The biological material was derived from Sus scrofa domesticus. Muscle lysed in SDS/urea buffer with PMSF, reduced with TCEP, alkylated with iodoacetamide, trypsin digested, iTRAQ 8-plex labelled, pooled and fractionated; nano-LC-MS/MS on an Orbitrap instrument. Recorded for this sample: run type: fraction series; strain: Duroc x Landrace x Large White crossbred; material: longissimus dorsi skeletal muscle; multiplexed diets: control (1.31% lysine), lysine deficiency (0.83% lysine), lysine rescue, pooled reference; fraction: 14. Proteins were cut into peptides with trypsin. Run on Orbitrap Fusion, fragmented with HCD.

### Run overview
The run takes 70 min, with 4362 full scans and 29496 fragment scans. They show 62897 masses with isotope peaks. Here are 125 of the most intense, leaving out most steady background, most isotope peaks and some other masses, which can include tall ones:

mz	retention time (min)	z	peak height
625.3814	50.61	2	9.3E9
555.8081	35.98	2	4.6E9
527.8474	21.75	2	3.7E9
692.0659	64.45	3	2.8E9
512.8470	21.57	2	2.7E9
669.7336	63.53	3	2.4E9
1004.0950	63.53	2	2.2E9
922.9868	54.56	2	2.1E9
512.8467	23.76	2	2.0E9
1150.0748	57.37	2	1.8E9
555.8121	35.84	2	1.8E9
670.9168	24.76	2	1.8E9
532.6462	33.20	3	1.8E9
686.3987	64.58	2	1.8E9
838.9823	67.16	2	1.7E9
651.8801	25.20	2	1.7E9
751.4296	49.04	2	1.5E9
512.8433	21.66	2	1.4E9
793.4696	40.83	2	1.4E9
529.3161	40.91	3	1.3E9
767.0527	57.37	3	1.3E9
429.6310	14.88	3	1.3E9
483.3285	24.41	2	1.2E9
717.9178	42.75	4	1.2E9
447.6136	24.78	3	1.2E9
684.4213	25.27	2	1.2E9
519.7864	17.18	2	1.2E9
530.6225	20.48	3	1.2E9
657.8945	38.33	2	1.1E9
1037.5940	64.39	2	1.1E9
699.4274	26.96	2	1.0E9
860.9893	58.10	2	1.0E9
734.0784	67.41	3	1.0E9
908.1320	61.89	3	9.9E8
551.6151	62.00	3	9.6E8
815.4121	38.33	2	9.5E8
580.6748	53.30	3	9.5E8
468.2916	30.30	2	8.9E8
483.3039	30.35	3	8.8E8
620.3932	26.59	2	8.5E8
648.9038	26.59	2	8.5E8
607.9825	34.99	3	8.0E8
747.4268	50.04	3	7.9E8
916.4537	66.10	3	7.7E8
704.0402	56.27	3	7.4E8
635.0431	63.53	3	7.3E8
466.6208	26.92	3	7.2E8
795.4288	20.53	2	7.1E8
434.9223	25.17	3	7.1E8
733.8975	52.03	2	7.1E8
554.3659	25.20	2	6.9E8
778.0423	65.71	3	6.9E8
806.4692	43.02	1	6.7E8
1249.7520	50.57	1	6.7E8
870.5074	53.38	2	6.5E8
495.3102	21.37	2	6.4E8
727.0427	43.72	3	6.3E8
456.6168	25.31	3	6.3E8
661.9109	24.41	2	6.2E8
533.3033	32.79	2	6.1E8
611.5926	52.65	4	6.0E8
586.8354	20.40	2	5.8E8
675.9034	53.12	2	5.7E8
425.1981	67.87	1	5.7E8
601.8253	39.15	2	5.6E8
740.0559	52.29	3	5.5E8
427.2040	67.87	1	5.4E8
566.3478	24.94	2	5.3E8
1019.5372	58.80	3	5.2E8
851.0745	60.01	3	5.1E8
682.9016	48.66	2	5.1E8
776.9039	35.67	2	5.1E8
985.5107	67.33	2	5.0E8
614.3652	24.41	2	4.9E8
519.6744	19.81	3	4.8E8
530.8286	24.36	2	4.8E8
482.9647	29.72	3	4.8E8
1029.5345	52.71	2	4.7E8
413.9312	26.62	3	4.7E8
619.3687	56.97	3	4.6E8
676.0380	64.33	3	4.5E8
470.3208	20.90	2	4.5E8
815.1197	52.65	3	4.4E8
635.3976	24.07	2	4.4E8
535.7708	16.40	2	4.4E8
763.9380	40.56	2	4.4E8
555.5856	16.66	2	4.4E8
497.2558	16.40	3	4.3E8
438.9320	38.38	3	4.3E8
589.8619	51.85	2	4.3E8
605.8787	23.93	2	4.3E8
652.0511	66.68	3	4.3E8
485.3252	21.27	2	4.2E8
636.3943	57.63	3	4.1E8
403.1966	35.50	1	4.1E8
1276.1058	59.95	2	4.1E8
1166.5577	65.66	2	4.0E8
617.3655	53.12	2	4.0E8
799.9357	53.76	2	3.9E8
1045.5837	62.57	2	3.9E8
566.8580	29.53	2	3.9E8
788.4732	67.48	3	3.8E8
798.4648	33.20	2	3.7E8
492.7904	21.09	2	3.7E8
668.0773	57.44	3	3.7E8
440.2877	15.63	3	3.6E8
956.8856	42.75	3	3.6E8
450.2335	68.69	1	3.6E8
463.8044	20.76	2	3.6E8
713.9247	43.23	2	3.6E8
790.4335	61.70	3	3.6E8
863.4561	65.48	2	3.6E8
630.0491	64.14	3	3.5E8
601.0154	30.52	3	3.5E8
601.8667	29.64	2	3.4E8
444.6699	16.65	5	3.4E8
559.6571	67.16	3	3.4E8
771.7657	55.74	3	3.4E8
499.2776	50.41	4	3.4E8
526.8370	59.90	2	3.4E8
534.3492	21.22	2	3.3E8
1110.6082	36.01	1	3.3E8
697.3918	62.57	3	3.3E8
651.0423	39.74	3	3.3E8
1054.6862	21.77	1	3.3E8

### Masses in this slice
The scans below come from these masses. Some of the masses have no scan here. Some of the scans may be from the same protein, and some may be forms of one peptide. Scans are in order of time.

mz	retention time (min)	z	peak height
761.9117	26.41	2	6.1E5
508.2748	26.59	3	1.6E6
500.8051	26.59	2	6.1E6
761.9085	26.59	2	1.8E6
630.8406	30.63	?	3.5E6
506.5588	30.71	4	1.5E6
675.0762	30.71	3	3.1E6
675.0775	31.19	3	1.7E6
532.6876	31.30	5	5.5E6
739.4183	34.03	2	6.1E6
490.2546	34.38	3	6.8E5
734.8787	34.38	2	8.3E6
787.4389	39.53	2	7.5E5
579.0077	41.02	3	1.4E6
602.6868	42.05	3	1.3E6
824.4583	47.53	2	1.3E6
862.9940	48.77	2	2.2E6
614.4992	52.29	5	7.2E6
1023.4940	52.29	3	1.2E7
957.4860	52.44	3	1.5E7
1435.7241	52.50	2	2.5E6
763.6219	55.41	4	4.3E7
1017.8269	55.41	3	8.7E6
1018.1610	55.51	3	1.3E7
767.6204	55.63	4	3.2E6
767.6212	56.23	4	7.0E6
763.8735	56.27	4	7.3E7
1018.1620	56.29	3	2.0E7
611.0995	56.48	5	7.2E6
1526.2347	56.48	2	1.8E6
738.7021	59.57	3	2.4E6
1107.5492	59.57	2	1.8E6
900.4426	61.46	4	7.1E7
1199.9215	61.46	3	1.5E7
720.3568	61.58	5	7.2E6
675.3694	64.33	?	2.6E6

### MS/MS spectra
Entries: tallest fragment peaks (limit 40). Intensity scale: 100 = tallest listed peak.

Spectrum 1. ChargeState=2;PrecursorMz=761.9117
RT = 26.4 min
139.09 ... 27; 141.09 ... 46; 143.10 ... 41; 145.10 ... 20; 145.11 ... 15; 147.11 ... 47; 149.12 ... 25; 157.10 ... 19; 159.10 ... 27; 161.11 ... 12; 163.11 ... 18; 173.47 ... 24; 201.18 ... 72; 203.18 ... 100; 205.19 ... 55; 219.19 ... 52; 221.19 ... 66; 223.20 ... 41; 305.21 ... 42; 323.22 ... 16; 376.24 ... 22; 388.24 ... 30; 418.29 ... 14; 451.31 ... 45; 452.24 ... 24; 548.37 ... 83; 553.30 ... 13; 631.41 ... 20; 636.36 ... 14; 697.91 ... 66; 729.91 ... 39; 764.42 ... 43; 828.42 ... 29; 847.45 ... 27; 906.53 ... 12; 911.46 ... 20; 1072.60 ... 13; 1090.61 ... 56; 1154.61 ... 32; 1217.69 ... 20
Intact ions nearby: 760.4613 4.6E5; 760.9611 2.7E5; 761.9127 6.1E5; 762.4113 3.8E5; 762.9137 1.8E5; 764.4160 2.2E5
Peptide call: (+304.21)-M(+15.99)TFQM(+15.99)PK(+304.21) - good
Protein: Myozenin-1 (MYOZ1, Q4PS85)
Assigned peaks: y2 at 548.37, y1 at 451.31, b4-CH4SO at 764.42, tag ion at 305.21, prec-CH4SO^2 at 729.91, b4 at 828.42, b1 at 452.24, y3-CH4SO at 631.41, b3-CH4SO at 636.36, b2 at 553.30, y5-CH4SO at 906.53

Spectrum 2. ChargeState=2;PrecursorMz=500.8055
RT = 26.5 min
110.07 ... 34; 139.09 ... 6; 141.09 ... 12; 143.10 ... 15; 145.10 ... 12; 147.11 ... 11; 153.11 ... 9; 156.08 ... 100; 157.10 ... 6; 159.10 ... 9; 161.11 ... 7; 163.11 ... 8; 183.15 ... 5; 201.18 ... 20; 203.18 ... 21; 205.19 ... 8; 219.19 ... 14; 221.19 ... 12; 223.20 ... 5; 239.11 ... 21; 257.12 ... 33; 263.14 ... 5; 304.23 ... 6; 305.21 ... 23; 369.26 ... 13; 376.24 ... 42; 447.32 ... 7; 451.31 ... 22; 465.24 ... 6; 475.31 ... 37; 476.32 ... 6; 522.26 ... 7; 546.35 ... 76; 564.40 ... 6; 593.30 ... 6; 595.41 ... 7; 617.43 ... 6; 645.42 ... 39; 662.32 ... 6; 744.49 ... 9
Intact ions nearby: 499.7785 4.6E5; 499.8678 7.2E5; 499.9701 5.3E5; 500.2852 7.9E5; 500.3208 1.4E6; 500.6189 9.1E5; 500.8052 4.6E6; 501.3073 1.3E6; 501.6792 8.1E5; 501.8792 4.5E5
Peptide call: (+304.21)-AVAVVTH - firm
Protein: Tripartite motif-containing protein 72 (MG53, A0A1W6R2B4)
Assigned peaks: y1 at 156.08, b3 at 546.35, b1 at 376.24, b4 at 645.42, b2 at 475.31, Imm-H at 110.07, y2 at 257.12, y2-H2O at 239.11, b5 at 744.49, a2 at 447.32, a4 at 617.43

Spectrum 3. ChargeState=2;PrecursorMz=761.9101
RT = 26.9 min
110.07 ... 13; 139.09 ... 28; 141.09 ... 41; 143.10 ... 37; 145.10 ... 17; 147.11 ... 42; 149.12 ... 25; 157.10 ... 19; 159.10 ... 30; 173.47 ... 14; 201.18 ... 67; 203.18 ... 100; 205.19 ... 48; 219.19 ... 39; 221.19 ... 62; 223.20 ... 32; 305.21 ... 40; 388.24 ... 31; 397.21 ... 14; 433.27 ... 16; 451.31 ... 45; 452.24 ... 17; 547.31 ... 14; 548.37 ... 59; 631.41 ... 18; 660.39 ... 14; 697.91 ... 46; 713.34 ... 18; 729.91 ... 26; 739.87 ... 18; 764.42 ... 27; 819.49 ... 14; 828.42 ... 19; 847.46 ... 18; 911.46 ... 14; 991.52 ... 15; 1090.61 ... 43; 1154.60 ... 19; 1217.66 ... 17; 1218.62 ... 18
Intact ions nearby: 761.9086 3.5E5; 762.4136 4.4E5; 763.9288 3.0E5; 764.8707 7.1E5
Same precursor as scan 1 and at about the same time. Shared peaks include that scan's b1, b4, y1 and y2.
Peptide call: (+304.21)-M(+15.99)TFQM(+15.99)PK(+304.21) - good
Protein: Myozenin-1 (MYOZ1, Q4PS85)
Assigned peaks: y2 at 548.37, y1 at 451.31, b4-CH4SO at 764.42, prec-CH4SO^2 at 729.91, b4 at 828.42, y3-CH4SO at 631.41, b1 at 452.24, b5-CH4SO at 911.46

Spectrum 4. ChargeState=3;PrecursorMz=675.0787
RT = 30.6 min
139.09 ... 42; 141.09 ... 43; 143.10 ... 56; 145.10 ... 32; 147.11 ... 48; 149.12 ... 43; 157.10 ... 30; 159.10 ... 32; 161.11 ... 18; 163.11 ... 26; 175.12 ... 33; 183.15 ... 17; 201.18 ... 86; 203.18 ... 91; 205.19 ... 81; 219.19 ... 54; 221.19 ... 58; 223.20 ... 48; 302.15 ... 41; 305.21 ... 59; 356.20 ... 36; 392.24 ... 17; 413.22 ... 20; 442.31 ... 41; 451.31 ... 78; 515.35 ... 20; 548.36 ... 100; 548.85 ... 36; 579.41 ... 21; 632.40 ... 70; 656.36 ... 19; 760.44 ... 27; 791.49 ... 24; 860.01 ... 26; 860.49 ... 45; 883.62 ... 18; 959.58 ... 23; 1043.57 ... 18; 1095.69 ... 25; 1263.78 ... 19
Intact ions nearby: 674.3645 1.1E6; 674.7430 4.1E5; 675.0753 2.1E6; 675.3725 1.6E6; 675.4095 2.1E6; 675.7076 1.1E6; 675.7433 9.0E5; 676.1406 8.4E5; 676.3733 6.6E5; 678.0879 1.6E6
Peptide call: (+304.21)-PLSGTPAPN(+0.98)K(+304.21)K(+304.21) - firm
Protein: Myozenin-1 (MYOZ1, Q4PS85)
Assigned peaks: y4^2 at 548.36, y1 at 451.31, y6^2 at 632.40, y2^2 at 442.31, b5 at 760.44, y4 at 1095.69, b2 at 515.35, y6 at 1263.78, y2 at 883.62

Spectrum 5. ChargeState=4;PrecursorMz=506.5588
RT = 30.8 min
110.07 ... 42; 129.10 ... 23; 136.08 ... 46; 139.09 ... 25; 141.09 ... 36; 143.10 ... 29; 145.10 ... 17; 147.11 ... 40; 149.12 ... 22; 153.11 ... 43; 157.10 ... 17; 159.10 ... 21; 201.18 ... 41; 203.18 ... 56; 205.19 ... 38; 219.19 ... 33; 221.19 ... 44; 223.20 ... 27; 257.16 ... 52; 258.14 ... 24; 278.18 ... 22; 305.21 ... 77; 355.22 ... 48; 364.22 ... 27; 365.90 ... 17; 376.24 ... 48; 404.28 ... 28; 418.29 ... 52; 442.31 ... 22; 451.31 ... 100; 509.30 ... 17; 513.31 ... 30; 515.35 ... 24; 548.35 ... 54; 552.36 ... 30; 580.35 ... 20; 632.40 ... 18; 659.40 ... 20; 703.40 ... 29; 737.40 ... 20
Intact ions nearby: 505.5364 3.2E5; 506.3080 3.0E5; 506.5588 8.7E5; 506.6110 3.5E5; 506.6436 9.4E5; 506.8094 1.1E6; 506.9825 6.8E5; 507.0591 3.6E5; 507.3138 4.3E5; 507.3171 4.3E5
The same neutral mass as scan 4, at another charge and at about the same time. The peaks in common include that scan's b2, y1, y2^2, y4^2 and y6^2.
Peptide call: (+304.21)-PLSGTPAPN(+0.98)K(+304.21)K(+304.21) - good
Protein: Myozenin-1 (MYOZ1, Q4PS85)
Assigned peaks: y1 at 451.31, y4^2 at 548.35, b2 at 515.35, y2^2 at 442.31, b4 at 659.40, y6^2 at 632.40, y4^3 at 365.90

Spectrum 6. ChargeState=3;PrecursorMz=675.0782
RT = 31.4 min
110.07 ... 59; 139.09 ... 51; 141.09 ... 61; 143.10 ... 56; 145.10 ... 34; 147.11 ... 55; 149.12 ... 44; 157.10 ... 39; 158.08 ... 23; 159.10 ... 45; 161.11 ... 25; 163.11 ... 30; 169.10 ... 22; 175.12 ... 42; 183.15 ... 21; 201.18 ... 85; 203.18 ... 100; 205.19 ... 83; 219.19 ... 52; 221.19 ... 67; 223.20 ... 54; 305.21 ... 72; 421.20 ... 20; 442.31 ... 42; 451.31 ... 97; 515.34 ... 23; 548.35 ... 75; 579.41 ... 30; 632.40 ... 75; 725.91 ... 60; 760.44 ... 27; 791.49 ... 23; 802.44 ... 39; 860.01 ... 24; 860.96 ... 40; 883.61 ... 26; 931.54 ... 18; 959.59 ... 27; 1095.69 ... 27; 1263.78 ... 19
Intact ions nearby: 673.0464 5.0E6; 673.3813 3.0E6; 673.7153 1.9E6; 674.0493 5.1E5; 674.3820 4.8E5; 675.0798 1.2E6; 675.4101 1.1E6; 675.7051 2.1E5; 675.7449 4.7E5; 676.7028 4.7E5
The same precursor as scan 4. Shared peaks include that scan's b5, y1, y2, y2^2, y4, y4^2, y6 and y6^2.
Peptide call: (+304.21)-PLSGTPAPN(+0.98)K(+304.21)K(+304.21) - firm
Protein: Myozenin-1 (MYOZ1, Q4PS85)
Assigned peaks: y1 at 451.31, y6^2 at 632.40, y4^2 at 548.35, y2^2 at 442.31, y4 at 1095.69, b5 at 760.44, y2 at 883.61, b2 at 515.34, y6 at 1263.78

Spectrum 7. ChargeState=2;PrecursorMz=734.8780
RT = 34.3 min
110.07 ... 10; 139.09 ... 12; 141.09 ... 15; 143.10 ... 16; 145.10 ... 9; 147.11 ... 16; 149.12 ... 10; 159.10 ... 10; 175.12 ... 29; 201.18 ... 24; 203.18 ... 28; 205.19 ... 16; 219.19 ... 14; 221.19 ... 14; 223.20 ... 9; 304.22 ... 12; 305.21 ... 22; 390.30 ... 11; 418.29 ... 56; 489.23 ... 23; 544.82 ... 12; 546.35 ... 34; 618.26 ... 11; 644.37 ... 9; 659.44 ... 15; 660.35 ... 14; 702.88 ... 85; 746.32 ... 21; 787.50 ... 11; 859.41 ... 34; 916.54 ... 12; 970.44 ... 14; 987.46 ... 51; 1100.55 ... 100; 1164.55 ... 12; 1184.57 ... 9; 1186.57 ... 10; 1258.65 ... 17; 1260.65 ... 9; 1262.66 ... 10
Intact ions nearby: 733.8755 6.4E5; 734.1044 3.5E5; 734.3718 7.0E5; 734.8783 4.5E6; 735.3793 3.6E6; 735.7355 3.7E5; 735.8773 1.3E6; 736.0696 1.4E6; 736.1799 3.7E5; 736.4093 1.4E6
Peptide call: (+304.21)-LQLQEAC(+57.02)M(+15.99)R - firm
Protein: Tripartite motif-containing protein 72 (MG53, A0A1W6R2B4)
Assigned peaks: prec-CH4SO^2 at 702.88, b1 at 418.29, y8-CH4SO at 987.46, b2 at 546.35, y7-CH4SO at 859.41, y1 at 175.12, y4-CH4SO at 489.23, y6-CH4SO at 746.32, b3 at 659.44, b5 at 916.54, y5-CH4SO at 618.26, a1 at 390.30, b4 at 787.50

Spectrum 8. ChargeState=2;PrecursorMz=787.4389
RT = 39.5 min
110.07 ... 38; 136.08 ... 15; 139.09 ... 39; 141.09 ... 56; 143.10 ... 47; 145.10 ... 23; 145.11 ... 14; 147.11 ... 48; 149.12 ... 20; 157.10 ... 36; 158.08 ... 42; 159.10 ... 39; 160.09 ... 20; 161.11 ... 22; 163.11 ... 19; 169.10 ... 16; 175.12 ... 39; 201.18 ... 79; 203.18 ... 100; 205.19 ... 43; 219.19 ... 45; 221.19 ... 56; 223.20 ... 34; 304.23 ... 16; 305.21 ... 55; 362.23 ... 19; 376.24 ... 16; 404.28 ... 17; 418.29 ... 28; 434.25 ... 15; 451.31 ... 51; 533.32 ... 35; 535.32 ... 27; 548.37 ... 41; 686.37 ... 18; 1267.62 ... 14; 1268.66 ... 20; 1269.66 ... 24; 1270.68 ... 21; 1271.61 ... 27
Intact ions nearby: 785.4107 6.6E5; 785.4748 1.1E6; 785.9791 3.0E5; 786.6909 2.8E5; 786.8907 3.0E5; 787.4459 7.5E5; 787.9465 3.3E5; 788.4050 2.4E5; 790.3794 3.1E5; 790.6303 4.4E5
Peptide call: (+304.21)-LDFGNSQGK(+304.21) - tentative
Protein: Gamma-glutamylcyclotransferase (GGCT, A0A8D0ZGK5), if the peptide is right
Assigned peaks: y1 at 451.31, b2 at 533.32, b1 at 418.29

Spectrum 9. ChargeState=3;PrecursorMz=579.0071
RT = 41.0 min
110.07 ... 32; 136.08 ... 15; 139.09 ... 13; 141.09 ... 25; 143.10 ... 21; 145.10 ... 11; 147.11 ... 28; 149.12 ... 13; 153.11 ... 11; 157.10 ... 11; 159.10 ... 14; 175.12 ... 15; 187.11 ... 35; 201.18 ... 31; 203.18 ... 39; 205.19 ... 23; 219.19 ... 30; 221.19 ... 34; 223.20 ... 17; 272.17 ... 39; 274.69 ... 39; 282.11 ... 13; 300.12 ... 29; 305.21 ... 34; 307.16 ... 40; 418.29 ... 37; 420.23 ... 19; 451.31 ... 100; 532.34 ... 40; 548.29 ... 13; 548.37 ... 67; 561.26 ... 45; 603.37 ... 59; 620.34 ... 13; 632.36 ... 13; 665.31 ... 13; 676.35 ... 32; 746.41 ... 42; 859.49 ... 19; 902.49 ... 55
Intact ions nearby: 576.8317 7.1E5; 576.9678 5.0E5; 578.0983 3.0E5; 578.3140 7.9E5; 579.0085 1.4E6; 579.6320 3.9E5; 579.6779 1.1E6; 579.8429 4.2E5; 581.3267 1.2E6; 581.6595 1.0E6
Peptide call: (+304.21)-LNAPSDLATPK(+304.21) - fair
Protein: Caveolae associated protein 1 (A0A4X1U4I1), if the peptide is right
Assigned peaks: y1 at 451.31, y2 at 548.37, b3 at 603.37, b6 at 902.49, b2 at 532.34, y2^2 at 274.69, b1 at 418.29

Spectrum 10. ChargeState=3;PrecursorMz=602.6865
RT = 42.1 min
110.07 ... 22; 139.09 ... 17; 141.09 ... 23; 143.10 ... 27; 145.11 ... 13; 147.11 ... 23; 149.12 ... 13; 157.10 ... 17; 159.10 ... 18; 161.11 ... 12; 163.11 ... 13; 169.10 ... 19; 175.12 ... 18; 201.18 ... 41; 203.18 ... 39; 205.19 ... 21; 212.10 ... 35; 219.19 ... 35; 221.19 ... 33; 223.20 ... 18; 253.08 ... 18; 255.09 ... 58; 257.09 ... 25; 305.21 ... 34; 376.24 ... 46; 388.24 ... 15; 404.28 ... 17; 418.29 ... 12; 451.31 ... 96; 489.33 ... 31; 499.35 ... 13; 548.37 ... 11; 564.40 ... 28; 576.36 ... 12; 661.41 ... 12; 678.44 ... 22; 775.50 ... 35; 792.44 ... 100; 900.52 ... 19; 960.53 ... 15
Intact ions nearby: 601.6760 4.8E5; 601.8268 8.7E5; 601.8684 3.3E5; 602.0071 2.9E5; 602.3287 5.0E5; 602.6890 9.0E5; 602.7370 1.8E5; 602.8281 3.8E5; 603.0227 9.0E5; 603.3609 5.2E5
Peptide call: (+304.21)-ALSTDPAAPNLK(+304.21) - firm
Protein: Talin 1 (TLN1, A0A8D0MJU2)
Assigned peaks: b5 at 792.44, y1 at 451.31, b1 at 376.24, y4 at 775.50, b2 at 489.33, y2 at 564.40, y3 at 678.44, b7 at 960.53, y4^2 at 388.24, b3 at 576.36, y3-NH3 at 661.41, a3 at 548.37

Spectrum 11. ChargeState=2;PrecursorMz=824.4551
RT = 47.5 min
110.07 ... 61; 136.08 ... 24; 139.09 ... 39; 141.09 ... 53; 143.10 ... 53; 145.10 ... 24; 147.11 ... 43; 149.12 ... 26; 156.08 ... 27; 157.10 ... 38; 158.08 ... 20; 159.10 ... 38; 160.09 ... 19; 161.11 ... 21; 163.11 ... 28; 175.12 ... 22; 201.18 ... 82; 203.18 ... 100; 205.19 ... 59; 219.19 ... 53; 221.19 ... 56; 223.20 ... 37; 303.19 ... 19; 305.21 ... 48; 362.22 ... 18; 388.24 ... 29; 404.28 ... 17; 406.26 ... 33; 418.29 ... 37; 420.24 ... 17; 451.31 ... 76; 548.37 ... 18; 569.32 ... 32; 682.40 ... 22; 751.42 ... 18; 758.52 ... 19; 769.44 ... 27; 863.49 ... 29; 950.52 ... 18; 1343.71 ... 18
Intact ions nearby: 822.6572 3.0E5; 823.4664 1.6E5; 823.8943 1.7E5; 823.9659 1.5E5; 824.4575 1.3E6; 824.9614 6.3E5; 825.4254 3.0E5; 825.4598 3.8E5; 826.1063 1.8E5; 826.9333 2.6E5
Peptide call: (+304.21)-TYISP(+15.99)WEK(+304.21) - speculative; alternatively (+304.21)-TYISPW(+15.99)EK(+304.21) - speculative
The fragments leave the site open.
Protein: Myozenin-1 (MYOZ1, Q4PS85), if the peptide is right
Assigned peaks under the best match: y1 at 451.31, tag ion at 305.21, b1 at 406.26, b2 at 569.32, b4 at 769.44, Imm-Y at 136.08, b3 at 682.40, b4-H2O at 751.42

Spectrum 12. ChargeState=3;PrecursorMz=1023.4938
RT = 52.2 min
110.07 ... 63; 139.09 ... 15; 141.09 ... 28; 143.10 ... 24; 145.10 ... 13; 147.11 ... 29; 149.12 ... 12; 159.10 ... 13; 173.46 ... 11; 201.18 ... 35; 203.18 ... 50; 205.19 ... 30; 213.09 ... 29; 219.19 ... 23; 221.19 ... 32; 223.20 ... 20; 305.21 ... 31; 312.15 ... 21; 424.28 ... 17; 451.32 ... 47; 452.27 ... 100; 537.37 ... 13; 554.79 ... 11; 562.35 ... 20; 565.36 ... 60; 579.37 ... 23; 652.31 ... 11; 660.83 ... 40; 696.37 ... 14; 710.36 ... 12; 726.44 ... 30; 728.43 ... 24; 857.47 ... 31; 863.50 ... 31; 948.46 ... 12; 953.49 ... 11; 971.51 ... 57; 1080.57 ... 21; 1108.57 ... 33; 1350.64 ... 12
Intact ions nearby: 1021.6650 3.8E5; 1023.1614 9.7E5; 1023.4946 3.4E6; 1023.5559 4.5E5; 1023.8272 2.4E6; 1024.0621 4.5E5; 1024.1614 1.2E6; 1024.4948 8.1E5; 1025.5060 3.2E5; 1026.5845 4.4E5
Peptide call: (+304.21)-FIYENHPDVFSDSSM(+15.99)DHFQK(+304.21) selected as M+1 - firm
Protein: Myozenin-1 (MYOZ1, Q4PS85)
Assigned peaks: b1 at 452.27, Imm-H at 110.07, b2 at 565.36, b5 at 971.51, y1 at 451.32, b8^2 at 660.83, b6 at 1108.57, y4 at 863.50, b4 at 857.47, y3 at 726.44, internal PD at 213.09, b3 at 728.43, y2 at 579.37, a6 at 1080.57, internal PDV at 312.15, y2-NH3 at 562.35, a1 at 424.28, a2 at 537.37, b9^2 at 710.36, b6^2 at 554.79, b8-NH3^2 at 652.31

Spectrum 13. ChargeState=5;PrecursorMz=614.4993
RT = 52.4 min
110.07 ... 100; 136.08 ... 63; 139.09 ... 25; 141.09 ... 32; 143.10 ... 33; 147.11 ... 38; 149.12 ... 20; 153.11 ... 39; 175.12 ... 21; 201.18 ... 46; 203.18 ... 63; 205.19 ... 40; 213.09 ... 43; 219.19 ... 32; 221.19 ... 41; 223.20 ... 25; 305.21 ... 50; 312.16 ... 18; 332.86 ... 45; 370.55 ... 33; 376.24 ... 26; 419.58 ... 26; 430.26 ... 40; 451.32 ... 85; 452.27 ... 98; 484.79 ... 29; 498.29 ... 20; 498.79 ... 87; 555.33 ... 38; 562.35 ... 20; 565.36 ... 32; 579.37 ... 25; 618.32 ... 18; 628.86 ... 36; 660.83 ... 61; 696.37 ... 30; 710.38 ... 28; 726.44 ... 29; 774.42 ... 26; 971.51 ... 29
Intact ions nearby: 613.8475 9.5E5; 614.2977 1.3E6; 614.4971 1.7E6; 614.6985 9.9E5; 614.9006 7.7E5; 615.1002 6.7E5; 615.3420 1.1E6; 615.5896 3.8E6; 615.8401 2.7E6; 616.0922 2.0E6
Peptide call: (+304.21)-FIYENHPDVFSDSSM(+15.99)DHFQK(+304.21) selected as M+1 - fair; alternatively (+304.21)-FIYENHPDVFSDSSMDH(+15.99)FQK(+304.21) selected as M+1 - speculative
The fragments leave the site open.
Protein: Myozenin-1 (MYOZ1, Q4PS85)
Assigned peaks under the best match: Imm-H at 110.07, b1 at 452.27, y1 at 451.32, Imm-Y at 136.08, b8^2 at 660.83, b2 at 565.36, b5 at 971.51, y3 at 726.44, y2 at 579.37, y2-NH3 at 562.35, internal PDV at 312.16

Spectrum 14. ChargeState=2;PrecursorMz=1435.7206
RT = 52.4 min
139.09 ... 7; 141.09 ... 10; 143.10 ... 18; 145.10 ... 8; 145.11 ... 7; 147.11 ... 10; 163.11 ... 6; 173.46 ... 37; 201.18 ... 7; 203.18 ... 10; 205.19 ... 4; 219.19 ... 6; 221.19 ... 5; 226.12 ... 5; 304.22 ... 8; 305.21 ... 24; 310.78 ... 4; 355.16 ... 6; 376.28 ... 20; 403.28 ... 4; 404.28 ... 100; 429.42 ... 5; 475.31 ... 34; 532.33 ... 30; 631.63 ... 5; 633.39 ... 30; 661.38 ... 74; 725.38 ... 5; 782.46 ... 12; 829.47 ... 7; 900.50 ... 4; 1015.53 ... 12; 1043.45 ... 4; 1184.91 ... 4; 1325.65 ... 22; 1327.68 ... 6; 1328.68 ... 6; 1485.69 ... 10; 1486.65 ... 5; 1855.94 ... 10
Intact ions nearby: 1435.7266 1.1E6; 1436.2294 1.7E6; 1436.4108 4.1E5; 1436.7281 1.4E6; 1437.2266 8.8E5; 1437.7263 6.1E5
Peptide call: (+304.21)-VAGEPAADGTVLC(+57.02)PSC(+57.02)QAPTRPQAL - good
Protein: Tripartite motif-containing protein 72 (MG53, A0A1W6R2B4)
Assigned peaks: b1 at 404.28, b4 at 661.38, b2 at 475.31, a4 at 633.39, b3 at 532.33, tag ion at 305.21, y12 at 1325.65, a1 at 376.28, b8 at 1015.53, y7 at 782.46, y17 at 1855.94, y13 at 1485.69, b6 at 829.47, internal AGEP at 355.16, internal PQ at 226.12, b7 at 900.50

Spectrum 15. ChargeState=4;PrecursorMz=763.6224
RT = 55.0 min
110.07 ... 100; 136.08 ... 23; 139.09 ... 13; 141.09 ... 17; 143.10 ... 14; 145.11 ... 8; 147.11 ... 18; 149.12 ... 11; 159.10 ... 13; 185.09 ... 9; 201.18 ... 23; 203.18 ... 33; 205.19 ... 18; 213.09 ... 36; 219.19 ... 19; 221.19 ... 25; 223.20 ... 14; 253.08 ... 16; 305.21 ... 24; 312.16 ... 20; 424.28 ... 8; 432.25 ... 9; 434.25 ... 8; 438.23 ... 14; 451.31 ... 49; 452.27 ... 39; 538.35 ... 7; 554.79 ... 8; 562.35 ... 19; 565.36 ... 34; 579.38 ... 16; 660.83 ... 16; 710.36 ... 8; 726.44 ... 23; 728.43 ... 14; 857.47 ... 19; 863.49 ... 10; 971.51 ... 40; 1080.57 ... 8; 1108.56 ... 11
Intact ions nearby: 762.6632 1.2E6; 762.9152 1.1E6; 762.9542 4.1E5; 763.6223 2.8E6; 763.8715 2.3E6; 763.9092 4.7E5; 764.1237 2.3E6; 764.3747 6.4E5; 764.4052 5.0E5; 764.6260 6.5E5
Peptide call: (+304.21)-FIYENHPDVFSDSSMDHFQK(+304.21) - firm
Protein: Myozenin-1 (MYOZ1, Q4PS85)
Assigned peaks: Imm-H at 110.07, y1 at 451.31, b5 at 971.51, internal PD at 213.09, b2 at 565.36, Imm-Y at 136.08, y3 at 726.44, internal PDV at 312.16, b4 at 857.47, y2-NH3 at 562.35, y2 at 579.38, b8^2 at 660.83, b3 at 728.43, b6 at 1108.56, y4 at 863.49, y4^2 at 432.25, internal PD-CO at 185.09, a1 at 424.28, a6 at 1080.57, b9^2 at 710.36, b6^2 at 554.79

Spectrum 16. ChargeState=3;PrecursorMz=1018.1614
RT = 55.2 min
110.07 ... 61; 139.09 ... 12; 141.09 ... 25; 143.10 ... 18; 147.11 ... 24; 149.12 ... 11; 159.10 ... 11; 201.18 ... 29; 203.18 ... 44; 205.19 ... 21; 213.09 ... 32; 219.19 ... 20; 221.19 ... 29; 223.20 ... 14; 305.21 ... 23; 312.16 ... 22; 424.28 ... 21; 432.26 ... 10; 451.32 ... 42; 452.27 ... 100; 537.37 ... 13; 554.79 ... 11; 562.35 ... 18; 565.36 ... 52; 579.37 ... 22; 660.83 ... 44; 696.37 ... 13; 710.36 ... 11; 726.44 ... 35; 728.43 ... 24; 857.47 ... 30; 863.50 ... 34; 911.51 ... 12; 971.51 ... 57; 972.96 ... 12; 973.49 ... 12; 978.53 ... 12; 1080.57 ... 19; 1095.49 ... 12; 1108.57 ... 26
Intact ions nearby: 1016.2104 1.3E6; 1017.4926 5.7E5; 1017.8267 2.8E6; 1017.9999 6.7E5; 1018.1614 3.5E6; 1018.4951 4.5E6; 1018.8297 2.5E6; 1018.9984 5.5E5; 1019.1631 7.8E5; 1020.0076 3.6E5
Peptide call: (+304.21)-FIYENHPDVFSDSSMDHFQK(+304.21) selected as M+1 - firm
Protein: Myozenin-1 (MYOZ1, Q4PS85)
Assigned peaks: b1 at 452.27, Imm-H at 110.07, b5 at 971.51, b2 at 565.36, b8^2 at 660.83, y1 at 451.32, y3 at 726.44, y4 at 863.50, internal PD at 213.09, b4 at 857.47, b6 at 1108.57, b3 at 728.43, y2 at 579.37, internal PDV at 312.16, a1 at 424.28, a6 at 1080.57, y2-NH3 at 562.35, a2 at 537.37, y5 at 978.53, b6^2 at 554.79, b9^2 at 710.36, y4^2 at 432.26

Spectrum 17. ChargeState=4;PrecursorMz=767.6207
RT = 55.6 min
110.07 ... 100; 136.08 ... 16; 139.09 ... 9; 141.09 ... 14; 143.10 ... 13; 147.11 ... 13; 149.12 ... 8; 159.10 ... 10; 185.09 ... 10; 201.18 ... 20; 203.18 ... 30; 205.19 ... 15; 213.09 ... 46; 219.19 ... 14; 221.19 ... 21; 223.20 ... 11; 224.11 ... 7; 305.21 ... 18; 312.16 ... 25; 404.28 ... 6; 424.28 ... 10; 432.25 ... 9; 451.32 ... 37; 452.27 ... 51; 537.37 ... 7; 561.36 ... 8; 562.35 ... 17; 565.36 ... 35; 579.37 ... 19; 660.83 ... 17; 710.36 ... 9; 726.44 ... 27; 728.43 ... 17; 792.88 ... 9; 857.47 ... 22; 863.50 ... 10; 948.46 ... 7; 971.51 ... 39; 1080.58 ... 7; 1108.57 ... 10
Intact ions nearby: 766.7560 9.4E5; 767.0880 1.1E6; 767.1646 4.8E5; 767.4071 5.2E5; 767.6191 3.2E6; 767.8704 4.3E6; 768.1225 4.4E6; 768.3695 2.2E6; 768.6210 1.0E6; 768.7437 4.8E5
Against scan 15, the neutral mass is about 15.99 Da heavier. Recurring here: scan 15's b6, b8^2, b9^2, y1, y2, y3, y4 and y4^2.
Peptide call: (+304.21)-FIYENHPDVFSDSSM(+15.99)DHFQK(+304.21) - firm
Protein: Myozenin-1 (MYOZ1, Q4PS85)
Assigned peaks: Imm-H at 110.07, b1 at 452.27, internal PD at 213.09, b5 at 971.51, y1 at 451.32, b2 at 565.36, y3 at 726.44, internal PDV at 312.16, b4 at 857.47, y2 at 579.37, b8^2 at 660.83, b3 at 728.43, y2-NH3 at 562.35, Imm-Y at 136.08, internal PD-CO at 185.09, b6 at 1108.57, y4 at 863.50, a1 at 424.28, y4^2 at 432.25, b9^2 at 710.36, y2-H2O at 561.36, a2 at 537.37, a6 at 1080.58

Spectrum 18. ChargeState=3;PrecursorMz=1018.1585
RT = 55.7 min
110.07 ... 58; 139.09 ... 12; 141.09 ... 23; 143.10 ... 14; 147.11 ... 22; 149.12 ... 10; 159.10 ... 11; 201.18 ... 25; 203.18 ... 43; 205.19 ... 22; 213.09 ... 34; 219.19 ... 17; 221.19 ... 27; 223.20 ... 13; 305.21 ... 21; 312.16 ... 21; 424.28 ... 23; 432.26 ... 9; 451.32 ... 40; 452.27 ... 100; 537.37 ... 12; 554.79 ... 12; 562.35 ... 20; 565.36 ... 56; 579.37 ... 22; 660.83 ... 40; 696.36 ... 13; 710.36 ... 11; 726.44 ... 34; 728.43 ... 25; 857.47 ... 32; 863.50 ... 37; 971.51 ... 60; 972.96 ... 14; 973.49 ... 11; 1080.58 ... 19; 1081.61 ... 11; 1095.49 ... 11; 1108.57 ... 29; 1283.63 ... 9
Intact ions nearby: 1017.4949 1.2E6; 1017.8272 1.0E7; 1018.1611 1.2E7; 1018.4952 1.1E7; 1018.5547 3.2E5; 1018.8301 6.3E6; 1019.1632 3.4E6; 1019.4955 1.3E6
Peptide call: (+304.21)-FIYENHPDVFSDSSMDHFQK(+304.21) selected as M+1 - firm
Protein: Myozenin-1 (MYOZ1, Q4PS85)
Assigned peaks: b1 at 452.27, b5 at 971.51, Imm-H at 110.07, b2 at 565.36, y1 at 451.32, b8^2 at 660.83, y4 at 863.50, y3 at 726.44, internal PD at 213.09, b4 at 857.47, b6 at 1108.57, b3 at 728.43, a1 at 424.28, y2 at 579.37, internal PDV at 312.16, y2-NH3 at 562.35, a6 at 1080.58, a2 at 537.37, b6^2 at 554.79, b9^2 at 710.36, y8 at 1283.63, y4^2 at 432.26

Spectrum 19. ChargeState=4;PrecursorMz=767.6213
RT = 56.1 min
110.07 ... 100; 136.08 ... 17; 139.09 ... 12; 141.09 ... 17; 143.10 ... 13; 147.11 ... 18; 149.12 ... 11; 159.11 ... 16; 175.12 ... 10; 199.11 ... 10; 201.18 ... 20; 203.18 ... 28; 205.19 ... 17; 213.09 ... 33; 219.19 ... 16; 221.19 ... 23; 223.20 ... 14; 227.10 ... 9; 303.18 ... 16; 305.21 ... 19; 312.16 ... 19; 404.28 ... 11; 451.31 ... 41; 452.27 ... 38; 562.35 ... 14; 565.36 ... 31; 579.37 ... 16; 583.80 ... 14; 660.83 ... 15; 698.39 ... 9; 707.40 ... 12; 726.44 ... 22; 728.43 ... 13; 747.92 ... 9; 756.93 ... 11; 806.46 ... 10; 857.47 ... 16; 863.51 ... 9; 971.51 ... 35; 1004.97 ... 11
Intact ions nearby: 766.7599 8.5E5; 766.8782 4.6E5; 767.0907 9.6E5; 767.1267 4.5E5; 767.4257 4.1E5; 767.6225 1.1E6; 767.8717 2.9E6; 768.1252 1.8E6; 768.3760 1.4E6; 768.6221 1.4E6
Same precursor as scan 17 and at about the same time. Shared peaks include scan 17's b3, b4, b5, b8^2, y1, y2, y3 and y4.
Peptide call: (+304.21)-FIYENHPDVFSDSSM(+15.99)DHFQK(+304.21) - firm
Protein: Myozenin-1 (MYOZ1, Q4PS85)
Assigned peaks: Imm-H at 110.07, y1 at 451.31, b5 at 971.51, internal PD at 213.09, b2 at 565.36, y3 at 726.44, internal PDV at 312.16, Imm-Y at 136.08, y2 at 579.37, b4 at 857.47, b8^2 at 660.83, y2-NH3 at 562.35, b3 at 728.43, y4 at 863.51

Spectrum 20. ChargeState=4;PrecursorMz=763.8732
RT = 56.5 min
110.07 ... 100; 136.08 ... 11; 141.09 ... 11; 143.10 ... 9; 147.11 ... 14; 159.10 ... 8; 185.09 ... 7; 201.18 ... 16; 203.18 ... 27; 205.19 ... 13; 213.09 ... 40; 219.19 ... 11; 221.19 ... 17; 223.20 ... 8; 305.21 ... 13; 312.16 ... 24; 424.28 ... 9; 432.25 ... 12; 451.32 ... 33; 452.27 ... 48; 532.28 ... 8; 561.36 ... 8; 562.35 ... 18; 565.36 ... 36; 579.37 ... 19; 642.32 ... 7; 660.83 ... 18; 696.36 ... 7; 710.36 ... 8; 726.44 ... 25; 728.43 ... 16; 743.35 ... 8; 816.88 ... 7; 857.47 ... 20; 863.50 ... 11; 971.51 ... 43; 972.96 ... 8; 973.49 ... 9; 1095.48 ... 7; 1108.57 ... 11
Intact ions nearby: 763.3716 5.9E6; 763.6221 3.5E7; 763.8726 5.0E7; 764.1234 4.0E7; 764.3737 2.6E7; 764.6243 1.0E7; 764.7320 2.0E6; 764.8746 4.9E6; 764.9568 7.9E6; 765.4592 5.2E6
Peptide call: (+304.21)-FIYENHPDVFSDSSMDHFQK(+304.21) selected as M+1 - firm
Protein: Myozenin-1 (MYOZ1, Q4PS85)
Assigned peaks: Imm-H at 110.07, b5 at 971.51, internal PD at 213.09, b2 at 565.36, y1 at 451.32, y3 at 726.44, internal PDV at 312.16, b4 at 857.47, y2 at 579.37, y2-NH3 at 562.35, b8^2 at 660.83, b3 at 728.43, y4^2 at 432.25, y4 at 863.50, b6 at 1108.57, Imm-Y at 136.08, a1 at 424.28, y2-H2O at 561.36, b9^2 at 710.36, y10^2 at 743.35, y11^2 at 816.88, internal PD-CO at 185.09, y8^2 at 642.32

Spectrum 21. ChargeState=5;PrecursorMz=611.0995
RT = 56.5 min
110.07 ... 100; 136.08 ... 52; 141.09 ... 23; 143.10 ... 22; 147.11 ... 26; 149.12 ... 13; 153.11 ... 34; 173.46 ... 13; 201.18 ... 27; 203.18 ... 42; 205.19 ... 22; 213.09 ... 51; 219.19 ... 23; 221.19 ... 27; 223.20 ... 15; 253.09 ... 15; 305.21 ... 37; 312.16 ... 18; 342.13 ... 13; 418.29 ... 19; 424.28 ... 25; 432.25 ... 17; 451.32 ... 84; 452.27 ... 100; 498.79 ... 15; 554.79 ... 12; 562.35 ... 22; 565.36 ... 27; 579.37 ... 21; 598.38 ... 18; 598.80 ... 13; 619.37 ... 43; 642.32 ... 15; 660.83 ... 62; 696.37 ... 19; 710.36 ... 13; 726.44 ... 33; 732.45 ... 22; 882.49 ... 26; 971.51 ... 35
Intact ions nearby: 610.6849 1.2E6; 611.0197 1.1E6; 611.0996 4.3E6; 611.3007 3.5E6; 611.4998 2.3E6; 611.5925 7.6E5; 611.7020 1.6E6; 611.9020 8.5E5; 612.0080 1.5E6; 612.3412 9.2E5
The same neutral mass as scan 15, at another charge, but 2 min later. Recurring here: that scan's b5, b6^2, b8^2, b9^2, y1, y2, y3 and y4^2.
Peptide call: (+304.21)-FIYENHPDVFSDSSMDHFQK(+304.21) - firm
Protein: Myozenin-1 (MYOZ1, Q4PS85)
Assigned peaks: Imm-H at 110.07, b1 at 452.27, y1 at 451.32, b8^2 at 660.83, Imm-Y at 136.08, internal PD at 213.09, b5 at 971.51, y3 at 726.44, b2 at 565.36, a1 at 424.28, y2-NH3 at 562.35, y2 at 579.37, internal PDV at 312.16, y4^2 at 432.25, y8^2 at 642.32, internal DH at 253.09, b9^2 at 710.36, y7^2 at 598.80, b6^2 at 554.79

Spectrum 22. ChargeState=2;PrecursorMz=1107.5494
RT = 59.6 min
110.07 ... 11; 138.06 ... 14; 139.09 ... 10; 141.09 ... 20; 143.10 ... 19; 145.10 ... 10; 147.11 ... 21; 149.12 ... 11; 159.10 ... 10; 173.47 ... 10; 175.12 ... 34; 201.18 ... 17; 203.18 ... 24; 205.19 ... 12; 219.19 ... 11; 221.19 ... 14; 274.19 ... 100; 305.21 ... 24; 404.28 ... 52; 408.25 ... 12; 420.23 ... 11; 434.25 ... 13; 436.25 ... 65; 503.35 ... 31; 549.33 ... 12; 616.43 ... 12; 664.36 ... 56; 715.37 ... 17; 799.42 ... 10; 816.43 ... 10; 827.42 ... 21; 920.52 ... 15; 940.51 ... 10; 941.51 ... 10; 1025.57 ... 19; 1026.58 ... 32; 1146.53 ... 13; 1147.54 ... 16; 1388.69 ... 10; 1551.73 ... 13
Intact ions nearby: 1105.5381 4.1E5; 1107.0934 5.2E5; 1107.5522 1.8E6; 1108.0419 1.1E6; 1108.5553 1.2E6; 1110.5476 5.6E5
Peptide call: (+304.21)-MLDYLQGSGETPQTDVR - firm
Protein: Neutral alpha-glucosidase AB (GANAB, P79403)
Assigned peaks: y2 at 274.19, b1 at 436.25, b3 at 664.36, y1 at 175.12, b4 at 827.42, y6 at 715.37, y11+i at 1147.54, y11 at 1146.53, b2 at 549.33, a1 at 408.25, b5+i at 941.51, y7 at 816.43, b5 at 940.51

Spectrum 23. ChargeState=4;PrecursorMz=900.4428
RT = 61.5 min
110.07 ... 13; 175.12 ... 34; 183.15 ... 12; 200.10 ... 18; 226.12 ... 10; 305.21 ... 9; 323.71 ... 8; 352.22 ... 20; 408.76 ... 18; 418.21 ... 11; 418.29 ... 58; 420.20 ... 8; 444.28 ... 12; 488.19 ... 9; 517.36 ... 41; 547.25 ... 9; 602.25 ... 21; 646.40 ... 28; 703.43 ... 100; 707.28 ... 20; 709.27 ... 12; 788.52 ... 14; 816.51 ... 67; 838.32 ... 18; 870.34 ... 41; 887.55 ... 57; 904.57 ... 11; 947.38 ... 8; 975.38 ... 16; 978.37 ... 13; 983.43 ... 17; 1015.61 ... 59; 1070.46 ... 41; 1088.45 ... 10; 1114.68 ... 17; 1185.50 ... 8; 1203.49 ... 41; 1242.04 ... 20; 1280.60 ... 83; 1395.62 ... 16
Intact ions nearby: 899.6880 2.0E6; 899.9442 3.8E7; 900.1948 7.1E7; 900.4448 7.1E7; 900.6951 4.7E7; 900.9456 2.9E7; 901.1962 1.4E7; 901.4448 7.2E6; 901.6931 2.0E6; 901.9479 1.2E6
Peptide call: (+304.21)-LVEGLAQVPQGHC(+57.02)EEHLDPLSIYC(+57.02)EQDR selected as M+2 - firm
Protein: Tripartite motif-containing protein 72 (MG53, A0A1W6R2B4)
Assigned peaks: b4 at 703.43, y10 at 1280.60, b5 at 816.51, b7 at 1015.61, b1 at 418.29, b6 at 887.55, b2 at 517.36, y8 at 1070.46, y6 at 870.34, y1 at 175.12, b3 at 646.40, y20^2 at 1242.04, y5 at 707.28, internal AQ at 200.10, y7 at 983.43, b8 at 1114.68, y11 at 1395.62, a5 at 788.52, Imm-H at 110.07, internal PQGHC(+57.02)E at 709.27, y3 at 418.21, internal PQ at 226.12, y4 at 547.25, internal PQGH at 420.20

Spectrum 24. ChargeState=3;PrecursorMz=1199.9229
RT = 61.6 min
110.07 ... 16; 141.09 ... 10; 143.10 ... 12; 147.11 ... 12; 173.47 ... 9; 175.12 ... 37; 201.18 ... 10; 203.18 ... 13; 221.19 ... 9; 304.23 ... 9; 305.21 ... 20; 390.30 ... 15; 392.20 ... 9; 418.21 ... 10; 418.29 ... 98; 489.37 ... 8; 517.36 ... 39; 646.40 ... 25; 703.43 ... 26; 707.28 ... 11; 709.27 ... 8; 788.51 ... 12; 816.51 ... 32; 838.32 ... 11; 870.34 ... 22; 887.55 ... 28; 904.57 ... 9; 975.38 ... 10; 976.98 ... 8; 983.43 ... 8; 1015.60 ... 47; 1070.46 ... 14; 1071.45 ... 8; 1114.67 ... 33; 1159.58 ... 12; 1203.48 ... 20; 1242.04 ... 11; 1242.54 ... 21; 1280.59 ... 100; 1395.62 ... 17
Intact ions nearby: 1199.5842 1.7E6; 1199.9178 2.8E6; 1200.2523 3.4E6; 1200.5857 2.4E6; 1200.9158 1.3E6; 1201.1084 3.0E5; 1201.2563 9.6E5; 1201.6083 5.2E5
Peptide call: (+304.21)-LVEGLAQVPQGHC(+57.02)EEHLDPLSIYC(+57.02)EQDR selected as M+1 - tentative; alternatively (+304.21)-LVEGLAQVPQ(+0.98)GHC(+57.02)EEHLDPLSIYC(+57.02)EQDR - tentative
The 1 Da shift has two readings: isotope or deamidation.
Protein: Tripartite motif-containing protein 72 (MG53, A0A1W6R2B4)
Assigned peaks under the best match: y10 at 1280.59, b1 at 418.29, b7 at 1015.60, b2 at 517.36, y1 at 175.12, b8 at 1114.67, b5 at 816.51, b6 at 887.55, b4 at 703.43, b3 at 646.40, y6 at 870.34, y20^2+i at 1242.54, y11 at 1395.62, Imm-H at 110.07, a1 at 390.30, y8 at 1070.46, a5 at 788.51, y20^2 at 1242.04, y5 at 707.28, y3 at 418.21, y7 at 983.43, internal PQGHC(+57.02)E at 709.27, a2 at 489.37

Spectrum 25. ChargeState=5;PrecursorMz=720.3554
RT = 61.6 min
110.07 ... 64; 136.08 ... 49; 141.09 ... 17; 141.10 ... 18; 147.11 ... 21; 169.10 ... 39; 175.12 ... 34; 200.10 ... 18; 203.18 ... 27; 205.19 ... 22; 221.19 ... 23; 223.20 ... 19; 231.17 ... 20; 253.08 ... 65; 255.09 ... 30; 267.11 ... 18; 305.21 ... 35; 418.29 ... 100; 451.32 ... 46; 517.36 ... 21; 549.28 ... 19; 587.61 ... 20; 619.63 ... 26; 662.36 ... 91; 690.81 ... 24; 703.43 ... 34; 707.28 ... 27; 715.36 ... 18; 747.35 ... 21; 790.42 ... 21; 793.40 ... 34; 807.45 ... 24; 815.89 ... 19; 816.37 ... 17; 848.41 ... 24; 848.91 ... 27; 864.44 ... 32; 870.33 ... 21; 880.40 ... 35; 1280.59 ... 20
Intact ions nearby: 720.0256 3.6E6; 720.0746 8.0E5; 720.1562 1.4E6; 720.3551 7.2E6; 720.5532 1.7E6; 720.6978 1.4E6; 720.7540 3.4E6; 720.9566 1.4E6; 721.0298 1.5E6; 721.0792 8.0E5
Peptide call: (+304.21)-LVEGLAQVPQGHC(+57.02)EEHLDPLSIYC(+57.02)EQDR selected as M+1 - good
Protein: Tripartite motif-containing protein 72 (MG53, A0A1W6R2B4)
Assigned peaks: b1 at 418.29, Imm-H at 110.07, Imm-Y at 136.08, y1 at 175.12, b4 at 703.43, y5 at 707.28, b2 at 517.36, y6 at 870.33, y10 at 1280.59

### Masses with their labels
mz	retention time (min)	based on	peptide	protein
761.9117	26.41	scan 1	(+304.21)-M(+15.99)TFQM(+15.99)PK(+304.21)	MYOZ1
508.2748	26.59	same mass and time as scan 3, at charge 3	(+304.21)-M(+15.99)TFQM(+15.99)PK(+304.21)	MYOZ1
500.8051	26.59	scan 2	(+304.21)-AVAVVTH	MG53
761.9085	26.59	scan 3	(+304.21)-M(+15.99)TFQM(+15.99)PK(+304.21)	MYOZ1
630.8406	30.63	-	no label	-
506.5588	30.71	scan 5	(+304.21)-PLSGTPAPN(+0.98)K(+304.21)K(+304.21)	MYOZ1
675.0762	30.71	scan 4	(+304.21)-PLSGTPAPN(+0.98)K(+304.21)K(+304.21)	MYOZ1
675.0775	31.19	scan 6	(+304.21)-PLSGTPAPN(+0.98)K(+304.21)K(+304.21)	MYOZ1
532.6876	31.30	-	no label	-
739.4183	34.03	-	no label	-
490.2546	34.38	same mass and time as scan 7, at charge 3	(+304.21)-LQLQEAC(+57.02)M(+15.99)R	MG53
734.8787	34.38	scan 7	(+304.21)-LQLQEAC(+57.02)M(+15.99)R	MG53
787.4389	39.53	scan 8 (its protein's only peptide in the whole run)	(+304.21)-LDFGNSQGK(+304.21) (uncertain)	GGCT, if the peptide is right (rests on one peptide)
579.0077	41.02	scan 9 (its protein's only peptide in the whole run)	(+304.21)-LNAPSDLATPK(+304.21) (uncertain)	Caveolae associated protein 1 (A0A4X1U4I1), if the peptide is right (rests on one peptide)
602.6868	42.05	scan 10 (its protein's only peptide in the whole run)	(+304.21)-ALSTDPAAPNLK(+304.21)	TLN1 (rests on one peptide)
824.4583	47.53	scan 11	(+304.21)-TYISP(+15.99)WEK(+304.21) (only a guess)	MYOZ1, if the peptide is right
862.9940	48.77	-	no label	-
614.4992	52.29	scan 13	(+304.21)-FIYENHPDVFSDSSM(+15.99)DHFQK(+304.21) selected as M+1 (site uncertain)	MYOZ1
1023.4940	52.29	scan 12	(+304.21)-FIYENHPDVFSDSSM(+15.99)DHFQK(+304.21) selected as M+1	MYOZ1
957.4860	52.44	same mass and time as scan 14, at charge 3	(+304.21)-VAGEPAADGTVLC(+57.02)PSC(+57.02)QAPTRPQAL	MG53
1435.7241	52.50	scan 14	(+304.21)-VAGEPAADGTVLC(+57.02)PSC(+57.02)QAPTRPQAL	MG53
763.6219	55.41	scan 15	(+304.21)-FIYENHPDVFSDSSMDHFQK(+304.21)	MYOZ1
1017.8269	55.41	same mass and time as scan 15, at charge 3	(+304.21)-FIYENHPDVFSDSSMDHFQK(+304.21)	MYOZ1
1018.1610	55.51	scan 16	(+304.21)-FIYENHPDVFSDSSMDHFQK(+304.21) selected as M+1	MYOZ1
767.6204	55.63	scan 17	(+304.21)-FIYENHPDVFSDSSM(+15.99)DHFQK(+304.21)	MYOZ1
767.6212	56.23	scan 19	(+304.21)-FIYENHPDVFSDSSM(+15.99)DHFQK(+304.21)	MYOZ1
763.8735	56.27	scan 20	(+304.21)-FIYENHPDVFSDSSMDHFQK(+304.21) selected as M+1	MYOZ1
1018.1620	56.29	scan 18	(+304.21)-FIYENHPDVFSDSSMDHFQK(+304.21) selected as M+1	MYOZ1
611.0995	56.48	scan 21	(+304.21)-FIYENHPDVFSDSSMDHFQK(+304.21)	MYOZ1
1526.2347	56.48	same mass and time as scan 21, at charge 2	(+304.21)-FIYENHPDVFSDSSMDHFQK(+304.21)	MYOZ1
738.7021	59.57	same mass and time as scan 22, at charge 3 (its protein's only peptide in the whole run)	(+304.21)-MLDYLQGSGETPQTDVR	GANAB (rests on one peptide)
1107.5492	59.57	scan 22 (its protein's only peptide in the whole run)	(+304.21)-MLDYLQGSGETPQTDVR	GANAB (rests on one peptide)
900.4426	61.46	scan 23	(+304.21)-LVEGLAQVPQGHC(+57.02)EEHLDPLSIYC(+57.02)EQDR selected as M+2	MG53
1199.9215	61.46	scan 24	(+304.21)-LVEGLAQVPQGHC(+57.02)EEHLDPLSIYC(+57.02)EQDR selected as M+1 (uncertain)	MG53
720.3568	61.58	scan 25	(+304.21)-LVEGLAQVPQGHC(+57.02)EEHLDPLSIYC(+57.02)EQDR selected as M+1	MG53
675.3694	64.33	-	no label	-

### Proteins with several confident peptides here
- Scans 1, 3, 4, 5, 6, 12, 13, 15, 16, 17, 18, 19, 20 and 21: 3 peptides of Myozenin-1 (MYOZ1, Q4PS85). These scans cover residues 2-12, 70-89 and 237-243 of its 298 residues. Scan 11 may belong here too.
- Scans 2, 7, 14, 23, 24 and 25: 4 peptides of Tripartite motif-containing protein 72 (MG53, A0A1W6R2B4). These scans cover residues 41-65, 74-101, 138-146 and 331-337 of its 478 residues.